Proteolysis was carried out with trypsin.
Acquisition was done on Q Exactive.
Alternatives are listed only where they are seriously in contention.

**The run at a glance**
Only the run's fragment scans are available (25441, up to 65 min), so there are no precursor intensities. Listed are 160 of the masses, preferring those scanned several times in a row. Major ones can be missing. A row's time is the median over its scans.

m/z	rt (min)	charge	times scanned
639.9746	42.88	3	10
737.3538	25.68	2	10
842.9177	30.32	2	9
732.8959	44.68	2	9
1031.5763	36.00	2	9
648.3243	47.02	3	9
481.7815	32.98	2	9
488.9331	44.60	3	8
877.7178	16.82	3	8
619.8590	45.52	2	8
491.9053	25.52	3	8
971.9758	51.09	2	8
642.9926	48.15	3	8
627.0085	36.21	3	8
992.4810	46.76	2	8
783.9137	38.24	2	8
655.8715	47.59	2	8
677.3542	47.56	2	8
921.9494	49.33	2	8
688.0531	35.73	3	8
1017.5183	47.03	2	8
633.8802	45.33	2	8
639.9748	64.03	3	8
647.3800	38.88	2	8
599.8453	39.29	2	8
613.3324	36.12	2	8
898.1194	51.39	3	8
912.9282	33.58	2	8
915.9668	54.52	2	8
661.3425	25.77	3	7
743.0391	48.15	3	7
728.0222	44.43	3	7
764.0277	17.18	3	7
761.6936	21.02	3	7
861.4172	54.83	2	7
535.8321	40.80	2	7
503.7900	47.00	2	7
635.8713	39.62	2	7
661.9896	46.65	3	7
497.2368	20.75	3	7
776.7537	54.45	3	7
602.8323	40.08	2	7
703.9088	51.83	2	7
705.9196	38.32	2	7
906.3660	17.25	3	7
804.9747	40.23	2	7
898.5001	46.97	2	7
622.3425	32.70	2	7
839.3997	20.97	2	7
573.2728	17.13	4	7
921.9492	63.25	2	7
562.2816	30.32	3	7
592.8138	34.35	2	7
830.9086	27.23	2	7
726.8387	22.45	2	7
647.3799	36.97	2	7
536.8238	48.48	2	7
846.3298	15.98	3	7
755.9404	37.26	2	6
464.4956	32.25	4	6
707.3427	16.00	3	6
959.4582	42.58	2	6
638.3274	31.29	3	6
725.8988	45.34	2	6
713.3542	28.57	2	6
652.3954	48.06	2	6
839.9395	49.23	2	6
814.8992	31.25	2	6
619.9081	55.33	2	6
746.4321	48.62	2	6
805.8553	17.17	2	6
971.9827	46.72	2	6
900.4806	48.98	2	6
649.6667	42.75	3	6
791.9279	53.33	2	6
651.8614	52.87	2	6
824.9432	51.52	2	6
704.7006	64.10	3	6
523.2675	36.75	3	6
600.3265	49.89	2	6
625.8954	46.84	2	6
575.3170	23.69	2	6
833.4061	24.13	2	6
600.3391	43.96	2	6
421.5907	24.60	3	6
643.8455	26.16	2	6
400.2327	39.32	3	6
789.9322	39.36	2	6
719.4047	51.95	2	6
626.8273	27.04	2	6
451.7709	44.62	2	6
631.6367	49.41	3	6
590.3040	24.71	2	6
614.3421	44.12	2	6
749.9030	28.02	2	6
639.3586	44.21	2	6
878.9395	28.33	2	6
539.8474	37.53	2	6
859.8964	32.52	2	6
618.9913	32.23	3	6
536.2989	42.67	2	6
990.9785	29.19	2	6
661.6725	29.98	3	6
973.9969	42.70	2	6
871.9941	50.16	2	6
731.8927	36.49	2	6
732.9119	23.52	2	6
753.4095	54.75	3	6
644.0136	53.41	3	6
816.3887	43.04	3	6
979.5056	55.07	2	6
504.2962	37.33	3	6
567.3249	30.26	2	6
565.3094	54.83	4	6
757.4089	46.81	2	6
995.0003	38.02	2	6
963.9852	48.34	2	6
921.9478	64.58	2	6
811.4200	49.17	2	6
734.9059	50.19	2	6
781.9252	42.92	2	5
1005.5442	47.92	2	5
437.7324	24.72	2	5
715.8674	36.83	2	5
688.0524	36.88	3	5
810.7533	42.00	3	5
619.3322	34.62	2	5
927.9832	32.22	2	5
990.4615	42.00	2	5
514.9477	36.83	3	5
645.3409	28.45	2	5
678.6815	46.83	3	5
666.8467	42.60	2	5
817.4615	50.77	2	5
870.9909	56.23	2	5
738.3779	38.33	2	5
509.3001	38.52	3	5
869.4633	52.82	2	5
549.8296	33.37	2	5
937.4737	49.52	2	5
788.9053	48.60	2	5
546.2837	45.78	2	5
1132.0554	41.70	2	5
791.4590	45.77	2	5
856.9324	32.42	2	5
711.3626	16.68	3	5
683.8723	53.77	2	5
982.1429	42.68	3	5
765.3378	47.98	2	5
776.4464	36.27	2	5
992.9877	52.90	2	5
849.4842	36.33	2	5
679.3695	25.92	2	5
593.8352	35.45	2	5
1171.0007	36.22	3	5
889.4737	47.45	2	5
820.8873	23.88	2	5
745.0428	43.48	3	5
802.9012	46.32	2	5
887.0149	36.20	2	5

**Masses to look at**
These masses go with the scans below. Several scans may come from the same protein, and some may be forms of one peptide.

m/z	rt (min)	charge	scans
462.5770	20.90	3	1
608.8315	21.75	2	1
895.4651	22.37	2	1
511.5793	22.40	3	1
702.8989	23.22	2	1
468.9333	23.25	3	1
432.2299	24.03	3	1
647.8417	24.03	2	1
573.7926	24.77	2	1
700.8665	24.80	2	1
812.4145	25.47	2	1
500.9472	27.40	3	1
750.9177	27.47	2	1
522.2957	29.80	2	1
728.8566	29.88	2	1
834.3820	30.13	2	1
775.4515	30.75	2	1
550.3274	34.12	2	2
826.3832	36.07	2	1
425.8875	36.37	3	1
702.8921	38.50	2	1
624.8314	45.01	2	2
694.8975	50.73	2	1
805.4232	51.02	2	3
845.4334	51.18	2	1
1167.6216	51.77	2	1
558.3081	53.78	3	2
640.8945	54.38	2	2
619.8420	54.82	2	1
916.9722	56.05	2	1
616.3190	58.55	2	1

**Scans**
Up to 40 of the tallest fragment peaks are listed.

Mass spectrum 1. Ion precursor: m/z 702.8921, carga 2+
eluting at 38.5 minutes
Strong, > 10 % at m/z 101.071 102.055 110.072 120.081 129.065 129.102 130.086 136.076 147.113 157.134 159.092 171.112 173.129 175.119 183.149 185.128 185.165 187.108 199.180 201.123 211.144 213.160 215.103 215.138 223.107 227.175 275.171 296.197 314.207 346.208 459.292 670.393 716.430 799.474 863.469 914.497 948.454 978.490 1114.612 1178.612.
Marked peaks:
129.102  y1-H2O
130.086  y1-NH3
147.113  y1
199.180  a2
201.123  y2-NH3
227.175  b2
275.171  y3
296.197  b3-H2O
314.207  b3
346.208  y4
459.292  y5
716.430  y8
863.469  y9
914.497  y10-CH4SO
978.490  y10
1114.612  y12-CH4SO
1178.612  y12
Interpretation: LLSLDM[Oxidation]GSLIAGAK [99%]

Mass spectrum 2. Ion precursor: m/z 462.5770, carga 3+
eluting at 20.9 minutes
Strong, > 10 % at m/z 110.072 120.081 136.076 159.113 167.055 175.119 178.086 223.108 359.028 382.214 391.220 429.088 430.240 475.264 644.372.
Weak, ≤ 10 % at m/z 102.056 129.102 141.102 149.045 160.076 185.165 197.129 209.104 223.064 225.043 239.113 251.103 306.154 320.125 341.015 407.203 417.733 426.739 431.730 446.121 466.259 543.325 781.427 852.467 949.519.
Marked peaks:
110.072  H immonium
136.076  Y immonium
175.119  y1
197.129  int(VP)
209.104  int(AH)
223.108  a2
239.113  int(HT)
251.103  b2
306.154  int(PAH)
320.125  b3-H2O
382.214  y7-H2O 2+
391.220  y7 2+
407.203  int(PAHT)
417.733  y8-H2O 2+
426.739  y8 2+
430.240  y4
466.259  y9-H2O 2+
475.264  y9 2+
543.325  y5
644.372  y6
781.427  y7
852.467  y8
949.519  y9
Interpretation: SYSVPAHTLPSAR [99%]

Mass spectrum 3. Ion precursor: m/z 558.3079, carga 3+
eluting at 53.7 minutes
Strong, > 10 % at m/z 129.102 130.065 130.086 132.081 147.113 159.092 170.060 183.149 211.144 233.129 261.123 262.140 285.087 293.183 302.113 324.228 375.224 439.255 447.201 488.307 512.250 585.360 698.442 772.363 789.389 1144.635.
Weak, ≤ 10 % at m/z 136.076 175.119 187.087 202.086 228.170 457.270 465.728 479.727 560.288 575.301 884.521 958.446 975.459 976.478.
Marked peaks:
129.102  y1-H2O
130.086  y1-NH3
136.076  Y immonium
147.113  y1
159.092  W immonium
183.149  int(LP-CO)
211.144  int(LP)
228.170  int(VK)
233.129  int(PY-CO)
261.123  int(PY)
262.140  y2
293.183  y5 2+
302.113  b2
324.228  int(LPI)
375.224  y3
439.255  int(PILD)
447.201  int(PYW)
479.727  b7-NH3 2+
488.307  y4
512.250  b4-NH3
560.288  int(PYWL)
575.301  int(KPYW)
585.360  y5
698.442  y6
772.363  b6-NH3
789.389  b6
884.521  y7
958.446  b7-NH3
975.459  b7
1144.635  y9
Interpretation: WDVKPYWLPILDK [99%]

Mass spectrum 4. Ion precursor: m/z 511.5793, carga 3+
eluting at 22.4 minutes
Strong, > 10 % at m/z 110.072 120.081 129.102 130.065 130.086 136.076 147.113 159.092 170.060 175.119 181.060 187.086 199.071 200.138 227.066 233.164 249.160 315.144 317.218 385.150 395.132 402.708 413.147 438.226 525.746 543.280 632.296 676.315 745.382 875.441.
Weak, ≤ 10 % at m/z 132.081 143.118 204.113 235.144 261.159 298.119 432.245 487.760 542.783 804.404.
Marked peaks:
129.102  y1-H2O
130.086  y1-NH3
147.113  y1
159.092  W immonium
200.138  int(AK)
227.066  b2-H2O
315.144  int(WQ)
317.218  y3
402.708  y7 2+
413.147  b3-H2O
432.245  y4
438.226  y8 2+
487.760  y9 2+
542.783  y10-H2O 2+
543.280  y5-H2O
676.315  y6
804.404  y7
875.441  y8
Interpretation: EDWQVAKDEDGIK [99%]

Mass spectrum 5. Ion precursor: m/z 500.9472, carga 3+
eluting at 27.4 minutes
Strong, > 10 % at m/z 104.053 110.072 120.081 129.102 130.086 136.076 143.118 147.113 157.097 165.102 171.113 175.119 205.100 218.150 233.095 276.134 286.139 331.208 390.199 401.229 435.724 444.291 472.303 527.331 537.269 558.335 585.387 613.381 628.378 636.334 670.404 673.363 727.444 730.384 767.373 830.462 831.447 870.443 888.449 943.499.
Marked peaks:
120.081  F immonium
129.102  int(GV-CO)
143.118  int(IG-CO)
157.097  int(GV)
171.113  int(IG)
175.119  y1
331.208  y3
401.229  b3
435.724  y9-H2O 2+
444.291  y4
558.335  y5
585.387  a5
613.381  b5
670.404  b6
673.363  y6
730.384  y7
870.443  y9-H2O
888.449  y9
943.499  b9
Interpretation: RPFVIGTGDNIGVR [99%]

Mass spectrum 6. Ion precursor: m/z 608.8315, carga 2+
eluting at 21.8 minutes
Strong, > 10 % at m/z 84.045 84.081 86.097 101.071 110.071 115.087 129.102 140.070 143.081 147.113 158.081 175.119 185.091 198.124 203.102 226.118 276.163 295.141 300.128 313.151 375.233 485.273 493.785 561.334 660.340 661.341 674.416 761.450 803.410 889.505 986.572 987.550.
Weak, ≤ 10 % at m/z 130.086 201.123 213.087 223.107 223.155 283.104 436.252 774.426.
Marked peaks:
84.045  E-H2O immonium
86.097  L/I immonium
101.071  Q immonium
175.119  y1
198.124  int(PQ-CO)
201.123  int(SI)
203.102  a2
213.087  b2-H2O
226.118  int(PQ)
276.163  y2
295.141  int(PQS-H2O)
313.151  int(PQS)
375.233  y3
436.252  y8-H2O 2+
485.273  y9-NH3 2+
493.785  y9 2+
561.334  y5
674.416  y6
761.450  y7
889.505  y8
986.572  y9
Interpretation: ETPQSISVVTR [99%]

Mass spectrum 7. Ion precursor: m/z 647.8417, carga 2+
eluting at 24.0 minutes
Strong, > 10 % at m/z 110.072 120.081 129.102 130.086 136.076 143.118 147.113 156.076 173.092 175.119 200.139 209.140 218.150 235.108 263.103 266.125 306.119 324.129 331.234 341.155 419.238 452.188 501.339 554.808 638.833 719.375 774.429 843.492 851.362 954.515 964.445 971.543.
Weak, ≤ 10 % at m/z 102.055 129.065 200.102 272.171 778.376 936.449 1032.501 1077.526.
Marked peaks:
110.072  H immonium
129.102  y1-H2O
130.086  y1-NH3
147.113  y1
200.139  y2-H2O
218.150  y2
266.125  int(HQ)
306.119  b3-H2O
324.129  b3
331.234  y3
452.188  b4
501.339  y5
554.808  y11 2+
638.833  parent-H2O 2+
843.492  y9
851.362  b9
936.449  a10
954.515  y10-NH3
964.445  b10
971.543  y10
1077.526  b11
Interpretation: ADHQGGLDGILAK [99%]

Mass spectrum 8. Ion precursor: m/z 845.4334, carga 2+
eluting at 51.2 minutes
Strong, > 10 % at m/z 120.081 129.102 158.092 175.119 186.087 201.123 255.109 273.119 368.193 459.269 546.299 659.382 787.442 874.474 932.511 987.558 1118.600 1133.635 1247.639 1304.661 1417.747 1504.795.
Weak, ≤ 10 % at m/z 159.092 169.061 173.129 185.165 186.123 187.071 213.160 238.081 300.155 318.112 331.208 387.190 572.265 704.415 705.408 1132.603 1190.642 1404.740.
Marked peaks:
158.092  a2
169.061  b2-NH3
173.129  int(SL-CO)
175.119  y1
186.087  b2
187.071  int(GE)
201.123  int(SL)
255.109  b3-H2O
273.119  b3
300.155  int(LGE)
318.112  int(GEM)
331.208  y3
368.193  b4-H2O
387.190  int(SLGE)
459.269  y5
546.299  y6
572.265  b6
659.382  y7
787.442  y8
874.474  y9
987.558  y10
1118.600  y11
1247.639  y12
1304.661  y13
1417.747  y14
Interpretation: NASLGEMISQLSGAGVR [99%]

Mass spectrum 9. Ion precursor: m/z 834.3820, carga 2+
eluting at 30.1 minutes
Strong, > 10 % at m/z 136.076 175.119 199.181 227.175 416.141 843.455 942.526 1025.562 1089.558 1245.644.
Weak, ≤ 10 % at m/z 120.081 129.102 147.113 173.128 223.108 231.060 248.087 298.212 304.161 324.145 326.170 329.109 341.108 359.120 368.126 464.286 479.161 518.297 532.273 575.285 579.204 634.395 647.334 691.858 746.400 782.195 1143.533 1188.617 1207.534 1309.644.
Marked peaks:
136.076  Y immonium
175.119  y1
231.060  b2
304.161  y2
326.170  int(PVE)
341.108  b3-H2O
359.120  b3
368.126  int(GYM[Oxidation])
416.141  b4
518.297  y4
579.204  b5
647.334  y5
746.400  y6
843.455  y7
942.526  y8
1025.562  y9-CH4SO
1089.558  y9
1188.617  y10-CH4SO
1245.644  y11-CH4SO
1309.644  y11
Interpretation: DDQGYM[Oxidation]VPVETIER [99%]

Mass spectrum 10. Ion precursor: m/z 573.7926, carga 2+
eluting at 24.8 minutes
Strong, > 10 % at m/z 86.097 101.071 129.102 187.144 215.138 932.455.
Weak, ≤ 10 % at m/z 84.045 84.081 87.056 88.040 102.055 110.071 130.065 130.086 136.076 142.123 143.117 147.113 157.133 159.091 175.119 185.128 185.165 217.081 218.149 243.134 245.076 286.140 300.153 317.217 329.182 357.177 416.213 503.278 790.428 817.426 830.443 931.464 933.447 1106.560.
Marked peaks:
84.045  E-H2O immonium
84.081  K-NH3 immonium
86.097  L/I immonium
88.040  D immonium
102.055  E immonium
129.102  y1-H2O
130.086  y1-NH3
147.113  y1
159.091  W immonium
187.144  a2
215.138  b2
218.149  y2
286.140  int(IDG)
300.153  int(EVA)
317.217  y3
357.177  int(AGEV)
503.278  y5
817.426  y8
Interpretation: TIDGWAGEVAK [99%]

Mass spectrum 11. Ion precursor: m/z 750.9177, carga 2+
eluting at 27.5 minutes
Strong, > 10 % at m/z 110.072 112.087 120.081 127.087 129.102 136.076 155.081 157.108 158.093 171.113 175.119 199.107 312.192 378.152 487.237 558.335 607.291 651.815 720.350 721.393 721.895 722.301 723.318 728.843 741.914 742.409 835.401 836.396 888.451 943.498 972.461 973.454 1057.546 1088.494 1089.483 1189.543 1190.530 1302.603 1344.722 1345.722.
The same neutral mass as scan 5, in a different charge state and at about the same time. Shared peaks include scan 5's b9, y1, y5 and y9.
Marked peaks:
112.087  R-NH3 immonium
120.081  F immonium
157.108  y1-H2O
158.093  y1-NH3
175.119  y1
558.335  y5
741.914  parent-H2O 2+
742.409  parent-NH3 2+
888.451  y9
943.498  b9
1057.546  b10
1344.722  y13
1345.722  y13 13C
Interpretation: RPFVIGTGDNIGVR [90%]

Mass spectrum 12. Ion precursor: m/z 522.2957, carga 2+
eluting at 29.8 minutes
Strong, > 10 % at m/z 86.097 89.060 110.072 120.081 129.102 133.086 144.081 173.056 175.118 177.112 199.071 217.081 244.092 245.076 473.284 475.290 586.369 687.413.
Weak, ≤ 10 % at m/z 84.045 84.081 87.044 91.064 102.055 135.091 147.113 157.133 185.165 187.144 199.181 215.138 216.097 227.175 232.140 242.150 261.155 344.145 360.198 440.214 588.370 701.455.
Marked peaks:
84.045  Q-NH3 immonium
86.097  L/I immonium
173.056  b2
175.118  y1
216.097  a3
232.140  y2
242.150  int(GAI)
244.092  b3
360.198  y3
440.214  b5-H2O
473.284  y4
586.369  y5
687.413  y6
Interpretation: DGAITILQGR [99%]

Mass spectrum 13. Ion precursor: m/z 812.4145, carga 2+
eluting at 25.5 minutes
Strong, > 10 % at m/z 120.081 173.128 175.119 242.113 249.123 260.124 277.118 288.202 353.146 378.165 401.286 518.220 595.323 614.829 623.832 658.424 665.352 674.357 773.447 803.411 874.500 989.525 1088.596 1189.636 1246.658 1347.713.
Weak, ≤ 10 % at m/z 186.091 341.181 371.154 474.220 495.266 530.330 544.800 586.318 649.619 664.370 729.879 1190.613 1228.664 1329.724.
Marked peaks:
120.081  F immonium
175.119  y1
242.113  int(TGT-H2O)
249.123  a2
260.124  int(TGT)
277.118  b2
288.202  y2
378.165  b3
401.286  y3
474.220  int(TDKE)
495.266  y8 2+
518.220  b5-H2O
530.330  y4
544.800  y9 2+
586.318  y10-H2O 2+
595.323  y10 2+
614.829  y11-H2O 2+
623.832  y11 2+
658.424  y5
665.352  y12-H2O 2+
674.357  y12 2+
729.879  y13-H2O 2+
773.447  y6
803.411  parent-H2O 2+
874.500  y7
989.525  y8
1088.596  y9
1189.636  y10
1228.664  y11-H2O
1246.658  y11
1347.713  y12
Interpretation: FETGTVDTDKELLR [99%]

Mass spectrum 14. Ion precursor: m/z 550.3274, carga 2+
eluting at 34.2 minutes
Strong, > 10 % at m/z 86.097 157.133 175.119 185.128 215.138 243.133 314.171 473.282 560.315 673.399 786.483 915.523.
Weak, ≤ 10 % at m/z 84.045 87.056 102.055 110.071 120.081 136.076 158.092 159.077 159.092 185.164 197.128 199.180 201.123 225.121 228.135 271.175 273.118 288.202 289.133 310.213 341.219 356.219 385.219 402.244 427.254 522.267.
Marked peaks:
84.045  E-H2O immonium
86.097  L/I immonium
87.056  N immonium
102.055  E immonium
157.133  a2
158.092  y1-NH3
159.077  int(SA)
175.119  y1
185.128  b2
201.123  int(IS)
215.138  int(IE-CO)
225.121  int(IE-H2O)
228.135  int(NL)
243.133  int(IE)
271.175  y2-NH3
273.118  int(SAN)
288.202  y2
314.171  b3
356.219  int(IEL)
385.219  y3-NH3
402.244  y3
427.254  b4
473.282  y4
560.315  y5
673.399  y6
786.483  y7
915.523  y8
Interpretation: AIELISANLR [99%]

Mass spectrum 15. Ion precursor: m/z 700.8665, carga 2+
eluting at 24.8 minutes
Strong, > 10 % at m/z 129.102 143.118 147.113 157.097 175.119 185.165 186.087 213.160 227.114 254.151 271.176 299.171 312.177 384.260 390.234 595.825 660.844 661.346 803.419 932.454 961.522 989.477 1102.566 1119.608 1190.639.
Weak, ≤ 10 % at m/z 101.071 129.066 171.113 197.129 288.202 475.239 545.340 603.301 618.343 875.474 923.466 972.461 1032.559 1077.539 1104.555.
Marked peaks:
101.071  a2
129.066  b2
175.119  y1
186.087  b3
271.176  a4
299.171  b4
312.177  y2
475.239  y3
603.301  y4
803.419  y6
932.454  y7
972.461  y8-NH3
989.477  y8
1102.566  y9
Interpretation: GAGLLGETVQYHR [99%]

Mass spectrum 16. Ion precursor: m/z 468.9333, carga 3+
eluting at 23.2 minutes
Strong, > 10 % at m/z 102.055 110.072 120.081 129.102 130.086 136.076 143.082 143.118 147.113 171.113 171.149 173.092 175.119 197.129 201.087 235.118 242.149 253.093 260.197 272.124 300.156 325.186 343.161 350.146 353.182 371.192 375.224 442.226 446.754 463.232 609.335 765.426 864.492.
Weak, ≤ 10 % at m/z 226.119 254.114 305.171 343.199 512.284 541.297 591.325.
Marked peaks:
102.055  E immonium
110.072  H immonium
129.102  y1-H2O
130.086  y1-NH3
143.082  int(AA)
143.118  a2
147.113  y1
171.113  b2
173.092  int(AE-CO)
197.129  int(VP)
201.087  int(AE)
235.118  int(PH)
242.149  int(AAV)
253.093  int(HD)
254.114  int(AEA-H2O)
260.197  y2
272.124  int(AEA)
300.156  b3
305.171  y5 2+
343.161  int(AEAA)
343.199  a4
350.146  int(PHD)
353.182  b4-H2O
371.192  b4
375.224  y3
442.226  b5
463.232  int(PHDI)
512.284  y4
541.297  b6
591.325  y5-H2O
609.335  y5
765.426  y7
864.492  y8
Interpretation: VAEAAVVGVPHDIK [99%]

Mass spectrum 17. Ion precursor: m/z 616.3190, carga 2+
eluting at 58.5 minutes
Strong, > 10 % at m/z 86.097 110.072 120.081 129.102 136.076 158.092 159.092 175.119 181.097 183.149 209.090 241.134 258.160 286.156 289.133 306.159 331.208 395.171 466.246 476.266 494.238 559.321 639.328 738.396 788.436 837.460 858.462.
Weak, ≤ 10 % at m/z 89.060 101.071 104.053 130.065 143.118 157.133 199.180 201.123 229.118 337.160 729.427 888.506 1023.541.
Marked peaks:
86.097  L/I immonium
101.071  Q immonium
104.053  M immonium
136.076  Y immonium
158.092  y1-NH3
159.092  W immonium
175.119  y1
181.097  a2
209.090  b2
258.160  int(WV-CO)
286.156  int(WV)
289.133  y2-NH3
306.159  y2
395.171  b3
466.246  a4
476.266  y4
494.238  b4
639.328  y5
738.396  y6
837.460  y7
1023.541  y8
Interpretation: [Gln->pyro-Glu]-QPWVVYGLMR [99%]

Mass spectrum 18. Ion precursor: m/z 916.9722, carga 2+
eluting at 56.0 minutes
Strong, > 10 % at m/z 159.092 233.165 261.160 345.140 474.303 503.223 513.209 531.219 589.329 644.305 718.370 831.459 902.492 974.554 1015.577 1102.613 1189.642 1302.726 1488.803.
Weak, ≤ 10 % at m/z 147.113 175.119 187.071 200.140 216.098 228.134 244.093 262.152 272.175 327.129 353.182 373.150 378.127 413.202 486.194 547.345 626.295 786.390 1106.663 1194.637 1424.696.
Marked peaks:
159.092  W immonium
175.119  y1
187.071  int(GE)
216.098  b3
244.093  int(GGE)
262.152  y2
327.129  b4-H2O
345.140  b4
373.150  int(GEW)
474.303  y4
503.223  a5
513.209  b5-H2O
531.219  b5
589.329  y5
626.295  b6-H2O
644.305  b6
718.370  y6
831.459  y7
902.492  y8
1015.577  y9
1102.613  y10
1189.642  y11
1302.726  y12
1488.803  y13
Interpretation: TGGEWISSLALEDLVSR [99%]

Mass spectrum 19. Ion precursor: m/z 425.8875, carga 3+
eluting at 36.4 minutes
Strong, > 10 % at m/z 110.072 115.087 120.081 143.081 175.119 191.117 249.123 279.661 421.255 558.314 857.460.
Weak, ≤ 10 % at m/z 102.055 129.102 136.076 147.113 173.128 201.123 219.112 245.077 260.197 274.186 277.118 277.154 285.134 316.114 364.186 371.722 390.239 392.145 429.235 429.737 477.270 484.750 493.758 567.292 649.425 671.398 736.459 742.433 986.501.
Marked peaks:
102.055  E immonium
110.072  H immonium
115.087  a2
120.081  F immonium
143.081  b2
175.119  y1
191.117  int(AF-CO)
219.112  int(AF)
245.077  int(ED)
249.123  int(FE-CO)
274.186  y2
277.118  int(FE)
279.661  y4 2+
285.134  int(HF)
316.114  int(EDA)
371.722  y6 2+
392.145  int(FED)
421.255  y3
429.235  y7 2+
429.737  y7 2+ 13C
484.750  y8-H2O 2+
493.758  y8 2+
558.314  y4
567.292  y9 2+
671.398  y5
742.433  y6
857.460  y7
986.501  y8
Interpretation: AAFEDALHFVR [99%]

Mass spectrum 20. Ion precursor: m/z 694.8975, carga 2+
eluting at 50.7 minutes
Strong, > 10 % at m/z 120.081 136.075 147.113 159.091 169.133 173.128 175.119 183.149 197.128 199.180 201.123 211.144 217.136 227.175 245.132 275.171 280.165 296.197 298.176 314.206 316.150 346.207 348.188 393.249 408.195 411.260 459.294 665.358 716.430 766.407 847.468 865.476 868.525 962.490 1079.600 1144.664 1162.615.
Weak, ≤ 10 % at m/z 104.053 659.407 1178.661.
Against scan 1, the neutral mass is about 15.99 Da lighter. The peaks in common include scan 1's b2, b3, y1, y3, y4, y5 and y8. Shifted by that mass: scan 1's y9 to 847.468, y10 to 962.490, y12 to 1162.615.
Marked peaks:
104.053  M immonium
147.113  y1
199.180  a2
201.123  y2-NH3
227.175  b2
275.171  y3
296.197  b3-H2O
314.206  b3
316.150  int(SLD)
346.207  y4
459.294  y5
659.407  y7
716.430  y8
847.468  y9
962.490  y10
1162.615  y12
Interpretation: LLSLDMGSLIAGAK [99%]
Likely co-fragmented peptide: LPVTIVTGFLGSGK, charge 2, m/z 694.91; its peaks: b2 211.144, y4 348.188, b4 411.260, y7 665.358, y8 766.407, y9 865.476, y11 1079.600

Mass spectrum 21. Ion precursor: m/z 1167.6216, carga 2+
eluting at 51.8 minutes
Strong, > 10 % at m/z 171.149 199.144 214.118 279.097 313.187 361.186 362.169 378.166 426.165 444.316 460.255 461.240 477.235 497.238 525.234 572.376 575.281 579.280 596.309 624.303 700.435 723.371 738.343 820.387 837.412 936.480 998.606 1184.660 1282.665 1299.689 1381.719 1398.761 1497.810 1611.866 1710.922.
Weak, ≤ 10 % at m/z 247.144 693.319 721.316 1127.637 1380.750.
Marked peaks:
171.149  a2
199.144  b2
214.118  int(VN)
247.144  int(FV)
279.097  int(YD)
313.187  int(VNV)
361.186  int(FVN)
362.169  int(DFV)
378.166  int(VYD)
426.165  int(YDF)
444.316  y4
460.255  int(FVNV)
477.235  b4
525.234  int(VYDF)
572.376  y5
596.309  a5
624.303  b5
700.435  y6
723.371  b6
820.387  b7-NH3
837.412  b7
936.480  b8
998.606  y9
1127.637  y10
1184.660  y11
1282.665  y12-NH3
1299.689  y12
1380.750  y13-H2O
1381.719  y13-NH3
1398.761  y13
1497.810  y14
1611.866  y15
1710.922  y16
Interpretation: VVYDFVNVVN[Deamidated]GEANLQQALIK [99%]

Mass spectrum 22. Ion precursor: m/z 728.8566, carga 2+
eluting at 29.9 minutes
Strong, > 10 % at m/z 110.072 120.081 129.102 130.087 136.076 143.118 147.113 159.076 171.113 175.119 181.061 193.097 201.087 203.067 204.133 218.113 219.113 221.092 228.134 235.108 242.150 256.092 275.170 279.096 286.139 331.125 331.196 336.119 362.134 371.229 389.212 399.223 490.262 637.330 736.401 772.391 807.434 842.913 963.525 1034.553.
Marked peaks:
120.081  F immonium
129.102  y1-H2O
130.087  y1-NH3
136.076  Y immonium
143.118  int(VA-CO)
147.113  y1
159.076  int(SA)
171.113  int(VA)
193.097  a2
203.067  int(DS)
204.133  y2
221.092  b2
228.134  int(AGV)
275.170  y3
279.096  int(YD)
331.125  int(DSAG)
336.119  b3
389.212  y4
490.262  y5
637.330  y6
736.401  y7
807.434  y8
963.525  y10
1034.553  y11
Interpretation: GYDSAGVAVFTNAGK [99%]

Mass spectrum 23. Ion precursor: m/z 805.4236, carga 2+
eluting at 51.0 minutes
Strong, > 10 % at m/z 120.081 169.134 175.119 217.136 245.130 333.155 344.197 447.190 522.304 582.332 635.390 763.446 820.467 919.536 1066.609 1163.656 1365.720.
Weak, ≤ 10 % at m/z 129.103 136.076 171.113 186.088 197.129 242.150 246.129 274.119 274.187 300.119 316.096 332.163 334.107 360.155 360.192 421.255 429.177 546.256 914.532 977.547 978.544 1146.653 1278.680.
Marked peaks:
120.081  F immonium
175.119  y1
186.088  int(GQ)
217.136  a2
242.150  int(QL)
245.130  b2
274.187  y2
300.119  int(SDP)
316.096  int(MSD-H2O)
332.163  b3
334.107  int(MSD)
344.197  int(PFV)
360.155  int(DPF)
421.255  y3
429.177  b4-H2O
447.190  b4
522.304  y4
582.332  y10 2+
635.390  y5
763.446  y6
820.467  y7
919.536  y8
1066.609  y9
1163.656  y10
1278.680  y11
1365.720  y12
Interpretation: LMSDPFVGQLTFVR [99%]

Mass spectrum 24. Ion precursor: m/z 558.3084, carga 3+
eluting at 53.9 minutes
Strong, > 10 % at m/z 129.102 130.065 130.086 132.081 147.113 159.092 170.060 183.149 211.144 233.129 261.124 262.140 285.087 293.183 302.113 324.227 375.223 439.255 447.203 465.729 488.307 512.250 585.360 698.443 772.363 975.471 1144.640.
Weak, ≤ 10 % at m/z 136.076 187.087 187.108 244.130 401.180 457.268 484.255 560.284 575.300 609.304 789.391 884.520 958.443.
The same precursor as scan 3 and at about the same time. Shared peaks include scan 3's y2, y3, y4, y5, y5 2+, y6, y7 and y9.
Marked peaks:
129.102  y1-H2O
130.086  y1-NH3
136.076  Y immonium
147.113  y1
159.092  W immonium
183.149  int(LP-CO)
211.144  int(LP)
233.129  int(PY-CO)
244.130  y2-H2O
261.124  int(PY)
262.140  y2
293.183  y5 2+
302.113  b2
324.227  int(LPI)
375.223  y3
401.180  b3
439.255  int(PILD)
447.203  int(PYW)
488.307  y4
512.250  b4-NH3
560.284  int(PYWL)
575.300  int(KPYW)
585.360  y5
609.304  b5-NH3
698.443  y6
772.363  b6-NH3
789.391  b6
884.520  y7
958.443  b7-NH3
975.471  b7
1144.640  y9
Interpretation: WDVKPYWLPILDK [99%]

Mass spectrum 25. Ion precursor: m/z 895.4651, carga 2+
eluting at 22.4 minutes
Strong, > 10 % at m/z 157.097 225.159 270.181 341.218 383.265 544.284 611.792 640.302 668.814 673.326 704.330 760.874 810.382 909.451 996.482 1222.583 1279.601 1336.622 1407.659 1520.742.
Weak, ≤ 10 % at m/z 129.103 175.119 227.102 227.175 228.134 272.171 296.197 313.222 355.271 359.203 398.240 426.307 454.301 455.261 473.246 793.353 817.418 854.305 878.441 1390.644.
Marked peaks:
129.103  a2
157.097  b2
175.119  y1
227.102  int(PE)
227.175  int(IL)
270.181  b3
272.171  y2
355.271  a4
359.203  y3
383.265  b4
426.307  a5
454.301  b5
473.246  y4
544.284  y5
611.792  y11 2+
640.302  y12 2+
668.814  y13 2+
673.326  y6
704.330  y14 2+
760.874  y15 2+
793.353  y7-NH3
810.382  y7
817.418  y16 2+
909.451  y8
996.482  y9
1222.583  y11
1279.601  y12
1336.622  y13
1390.644  y14-NH3
1407.659  y14
1520.742  y15
Interpretation: GVILAGGPESVHEANSPR [99%]

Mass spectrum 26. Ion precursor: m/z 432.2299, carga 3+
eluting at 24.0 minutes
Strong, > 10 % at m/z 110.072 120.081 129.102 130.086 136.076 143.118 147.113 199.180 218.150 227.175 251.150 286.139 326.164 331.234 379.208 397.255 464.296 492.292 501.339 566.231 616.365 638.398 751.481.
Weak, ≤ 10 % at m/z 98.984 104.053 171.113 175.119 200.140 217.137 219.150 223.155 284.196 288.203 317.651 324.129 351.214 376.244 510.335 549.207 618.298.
The same neutral mass as scan 7, in a different charge state and at about the same time. Shared peaks include scan 7's b3, y1, y2, y3 and y5.
Marked peaks:
110.072  H immonium
129.102  y1-H2O
130.086  y1-NH3
147.113  y1
200.140  y2-H2O
218.150  y2
284.196  int(GIL)
286.139  int(GLD)
324.129  b3
331.234  y3
501.339  y5
549.207  b6-NH3
566.231  b6
616.365  y6
Interpretation: ADHQGGLDGILAK [99%]

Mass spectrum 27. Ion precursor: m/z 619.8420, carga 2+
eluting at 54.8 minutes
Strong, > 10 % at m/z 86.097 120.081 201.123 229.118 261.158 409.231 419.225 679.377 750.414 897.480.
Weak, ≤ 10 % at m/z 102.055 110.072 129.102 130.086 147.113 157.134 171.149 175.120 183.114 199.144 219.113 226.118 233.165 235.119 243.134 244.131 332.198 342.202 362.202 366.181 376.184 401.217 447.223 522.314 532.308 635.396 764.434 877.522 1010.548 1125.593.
Marked peaks:
86.097  L/I immonium
120.081  F immonium
129.102  y1-H2O
130.086  y1-NH3
147.113  y1
201.123  a2
219.113  int(FA)
229.118  b2
244.131  y2-NH3
261.158  y2
332.198  int(IFA)
342.202  b3
362.202  y3
366.181  int(FAF)
376.184  int(DIF)
401.217  y4-H2O
419.225  y4
447.223  int(DIFA)
532.308  y5
679.377  y6
750.414  y7
897.480  y8
1125.593  y10
Interpretation: IDIFAFIGTNK [99%]

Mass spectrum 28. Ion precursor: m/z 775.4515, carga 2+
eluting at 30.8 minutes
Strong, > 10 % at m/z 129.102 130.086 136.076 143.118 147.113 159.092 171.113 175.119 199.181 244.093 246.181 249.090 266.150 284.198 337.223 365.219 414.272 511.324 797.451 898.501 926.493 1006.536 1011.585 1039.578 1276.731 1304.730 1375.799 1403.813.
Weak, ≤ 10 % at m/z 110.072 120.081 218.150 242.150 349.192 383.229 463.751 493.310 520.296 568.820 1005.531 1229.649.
Marked peaks:
129.102  y1-H2O
130.086  y1-NH3
143.118  int(VA-CO)
147.113  y1
171.113  int(VA)
246.181  y2
266.150  int(PPA)
365.219  int(PPAV)
414.272  y4
463.751  b8 2+
511.324  y5
520.296  b9 2+
568.820  b10 2+
797.451  b7
898.501  a8
926.493  b8
1011.585  a9
1039.578  b9
1276.731  a12
1304.730  b12
Interpretation: VRLEVAEELPPAVK [90%]

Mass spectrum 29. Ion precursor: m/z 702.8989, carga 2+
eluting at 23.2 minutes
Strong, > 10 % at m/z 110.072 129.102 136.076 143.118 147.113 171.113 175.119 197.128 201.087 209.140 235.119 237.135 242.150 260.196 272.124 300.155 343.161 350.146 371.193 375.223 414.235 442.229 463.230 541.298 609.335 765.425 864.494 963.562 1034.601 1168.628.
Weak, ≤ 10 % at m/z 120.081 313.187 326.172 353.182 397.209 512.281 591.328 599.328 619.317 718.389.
The same neutral mass as scan 16, at another charge and at about the same time. The peaks in common include that scan's b6, y1, y2, y3, y4, y5, y7 and y8.
Marked peaks:
110.072  H immonium
129.102  y1-H2O
143.118  a2
147.113  y1
171.113  b2
197.128  int(VP)
201.087  int(AE)
235.119  int(PH)
242.150  int(AAV)
260.196  y2
272.124  int(AEA)
300.155  b3
343.161  int(AEAA)
350.146  int(PHD)
353.182  b4-H2O
371.193  b4
375.223  y3
414.235  a5
442.229  b5
463.230  int(PHDI)
512.281  y4
541.298  b6
591.328  y5-H2O
609.335  y5
765.425  y7
864.494  y8
963.562  y9
1034.601  y10
Interpretation: VAEAAVVGVPHDIK [99%]

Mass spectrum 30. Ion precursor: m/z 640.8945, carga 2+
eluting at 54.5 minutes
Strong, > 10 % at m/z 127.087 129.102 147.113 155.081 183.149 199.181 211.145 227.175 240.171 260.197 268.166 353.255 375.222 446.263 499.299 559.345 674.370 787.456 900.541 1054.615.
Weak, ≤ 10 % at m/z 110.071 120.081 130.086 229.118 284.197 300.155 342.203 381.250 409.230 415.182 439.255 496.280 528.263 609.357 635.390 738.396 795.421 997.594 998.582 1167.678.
Marked peaks:
127.087  int(GP-CO)
129.102  y1-H2O
130.086  y1-NH3
147.113  y1
155.081  int(GP)
183.149  int(PI-CO)
199.181  a2
211.145  int(PI)
227.175  b2
229.118  int(ID)
260.197  y2
268.166  int(LGP)
284.197  b3
300.155  int(DLA)
342.203  int(IID)
353.255  a4
375.222  y3
381.250  b4
415.182  int(DLAD)
439.255  int(PIID)
446.263  y4
499.299  y9 2+
559.345  y5
674.370  y6
787.456  y7
900.541  y8
997.594  y9
1054.615  y10
Interpretation: LLGPIIDLADLK [99%]

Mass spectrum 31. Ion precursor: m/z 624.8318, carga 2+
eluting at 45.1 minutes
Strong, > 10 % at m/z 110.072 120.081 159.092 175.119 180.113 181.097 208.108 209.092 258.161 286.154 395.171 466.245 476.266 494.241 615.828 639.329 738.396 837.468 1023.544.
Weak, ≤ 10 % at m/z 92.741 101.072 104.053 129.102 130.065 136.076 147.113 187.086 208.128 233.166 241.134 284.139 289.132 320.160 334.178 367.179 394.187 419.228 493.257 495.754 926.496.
Compared with scan 17, the neutral mass is about 17.03 Da heavier. Shared peaks include that scan's y1, y4, y5, y6, y7 and y8.
Marked peaks:
101.072  a1
104.053  M immonium
136.076  Y immonium
159.092  W immonium
175.119  y1
208.108  b2-H2O
209.092  b2-NH3
258.161  int(WV-CO)
284.139  int(PW)
286.154  int(WV)
289.132  y2-NH3
320.160  int(VYG)
334.178  int(YGL)
394.187  b3-H2O
395.171  b3-NH3
419.228  int(VVYG)
476.266  y4
493.257  b4-H2O
494.241  b4-NH3
615.828  parent-H2O 2+
639.329  y5
738.396  y6
837.468  y7
1023.544  y8
Interpretation: QPWVVYGLMR [99%]

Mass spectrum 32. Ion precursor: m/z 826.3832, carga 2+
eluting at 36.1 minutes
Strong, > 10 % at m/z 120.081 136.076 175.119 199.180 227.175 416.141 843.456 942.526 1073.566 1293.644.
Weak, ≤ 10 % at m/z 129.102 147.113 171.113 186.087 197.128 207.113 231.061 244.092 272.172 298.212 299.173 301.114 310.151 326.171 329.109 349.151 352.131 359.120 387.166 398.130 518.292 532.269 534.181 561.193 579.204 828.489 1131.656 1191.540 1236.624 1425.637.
Against scan 9, the neutral mass is about 16.00 Da lighter. The peaks in common include that scan's b2, b3, b4, b5, y1, y4, y7 and y8. Moved by the same mass: that scan's y9 to 1073.566, y11 to 1293.644.
Marked peaks:
136.076  Y immonium
175.119  y1
186.087  int(QG)
197.128  int(VP)
231.061  b2
244.092  int(DQ)
301.114  int(DQG)
326.171  int(PVE)
349.151  int(QGY)
352.131  int(GYM)
359.120  b3
398.130  b4-H2O
416.141  b4
518.292  y4
561.193  b5-H2O
579.204  b5
843.456  y7
942.526  y8
1073.566  y9
1236.624  y10
1293.644  y11
Interpretation: DDQGYMVPVETIER [99%]

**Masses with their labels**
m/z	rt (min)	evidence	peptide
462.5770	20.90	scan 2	SYSVPAHTLPSAR
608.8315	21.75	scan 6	ETPQSISVVTR
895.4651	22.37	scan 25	GVILAGGPESVHEANSPR
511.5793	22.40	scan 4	EDWQVAKDEDGIK
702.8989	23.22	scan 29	VAEAAVVGVPHDIK
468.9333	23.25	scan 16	VAEAAVVGVPHDIK
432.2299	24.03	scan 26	ADHQGGLDGILAK
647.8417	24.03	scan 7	ADHQGGLDGILAK
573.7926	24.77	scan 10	TIDGWAGEVAK
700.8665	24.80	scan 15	GAGLLGETVQYHR
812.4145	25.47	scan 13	FETGTVDTDKELLR
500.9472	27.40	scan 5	RPFVIGTGDNIGVR
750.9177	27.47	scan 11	RPFVIGTGDNIGVR
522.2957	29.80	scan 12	DGAITILQGR
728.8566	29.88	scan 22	GYDSAGVAVFTNAGK
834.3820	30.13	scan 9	DDQGYM[Oxidation]VPVETIER
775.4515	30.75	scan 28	VRLEVAEELPPAVK
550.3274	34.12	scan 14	AIELISANLR
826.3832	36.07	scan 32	DDQGYMVPVETIER
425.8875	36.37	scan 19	AAFEDALHFVR
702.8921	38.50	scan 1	LLSLDM[Oxidation]GSLIAGAK
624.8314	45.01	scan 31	QPWVVYGLMR
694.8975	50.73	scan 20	LLSLDMGSLIAGAK
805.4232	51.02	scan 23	LMSDPFVGQLTFVR
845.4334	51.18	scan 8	NASLGEMISQLSGAGVR
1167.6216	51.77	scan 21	VVYDFVNVVN[Deamidated]GEANLQQALIK
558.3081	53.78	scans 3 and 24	WDVKPYWLPILDK
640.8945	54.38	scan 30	LLGPIIDLADLK
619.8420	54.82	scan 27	IDIFAFIGTNK
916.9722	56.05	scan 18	TGGEWISSLALEDLVSR
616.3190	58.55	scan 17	[Gln->pyro-Glu]-QPWVVYGLMR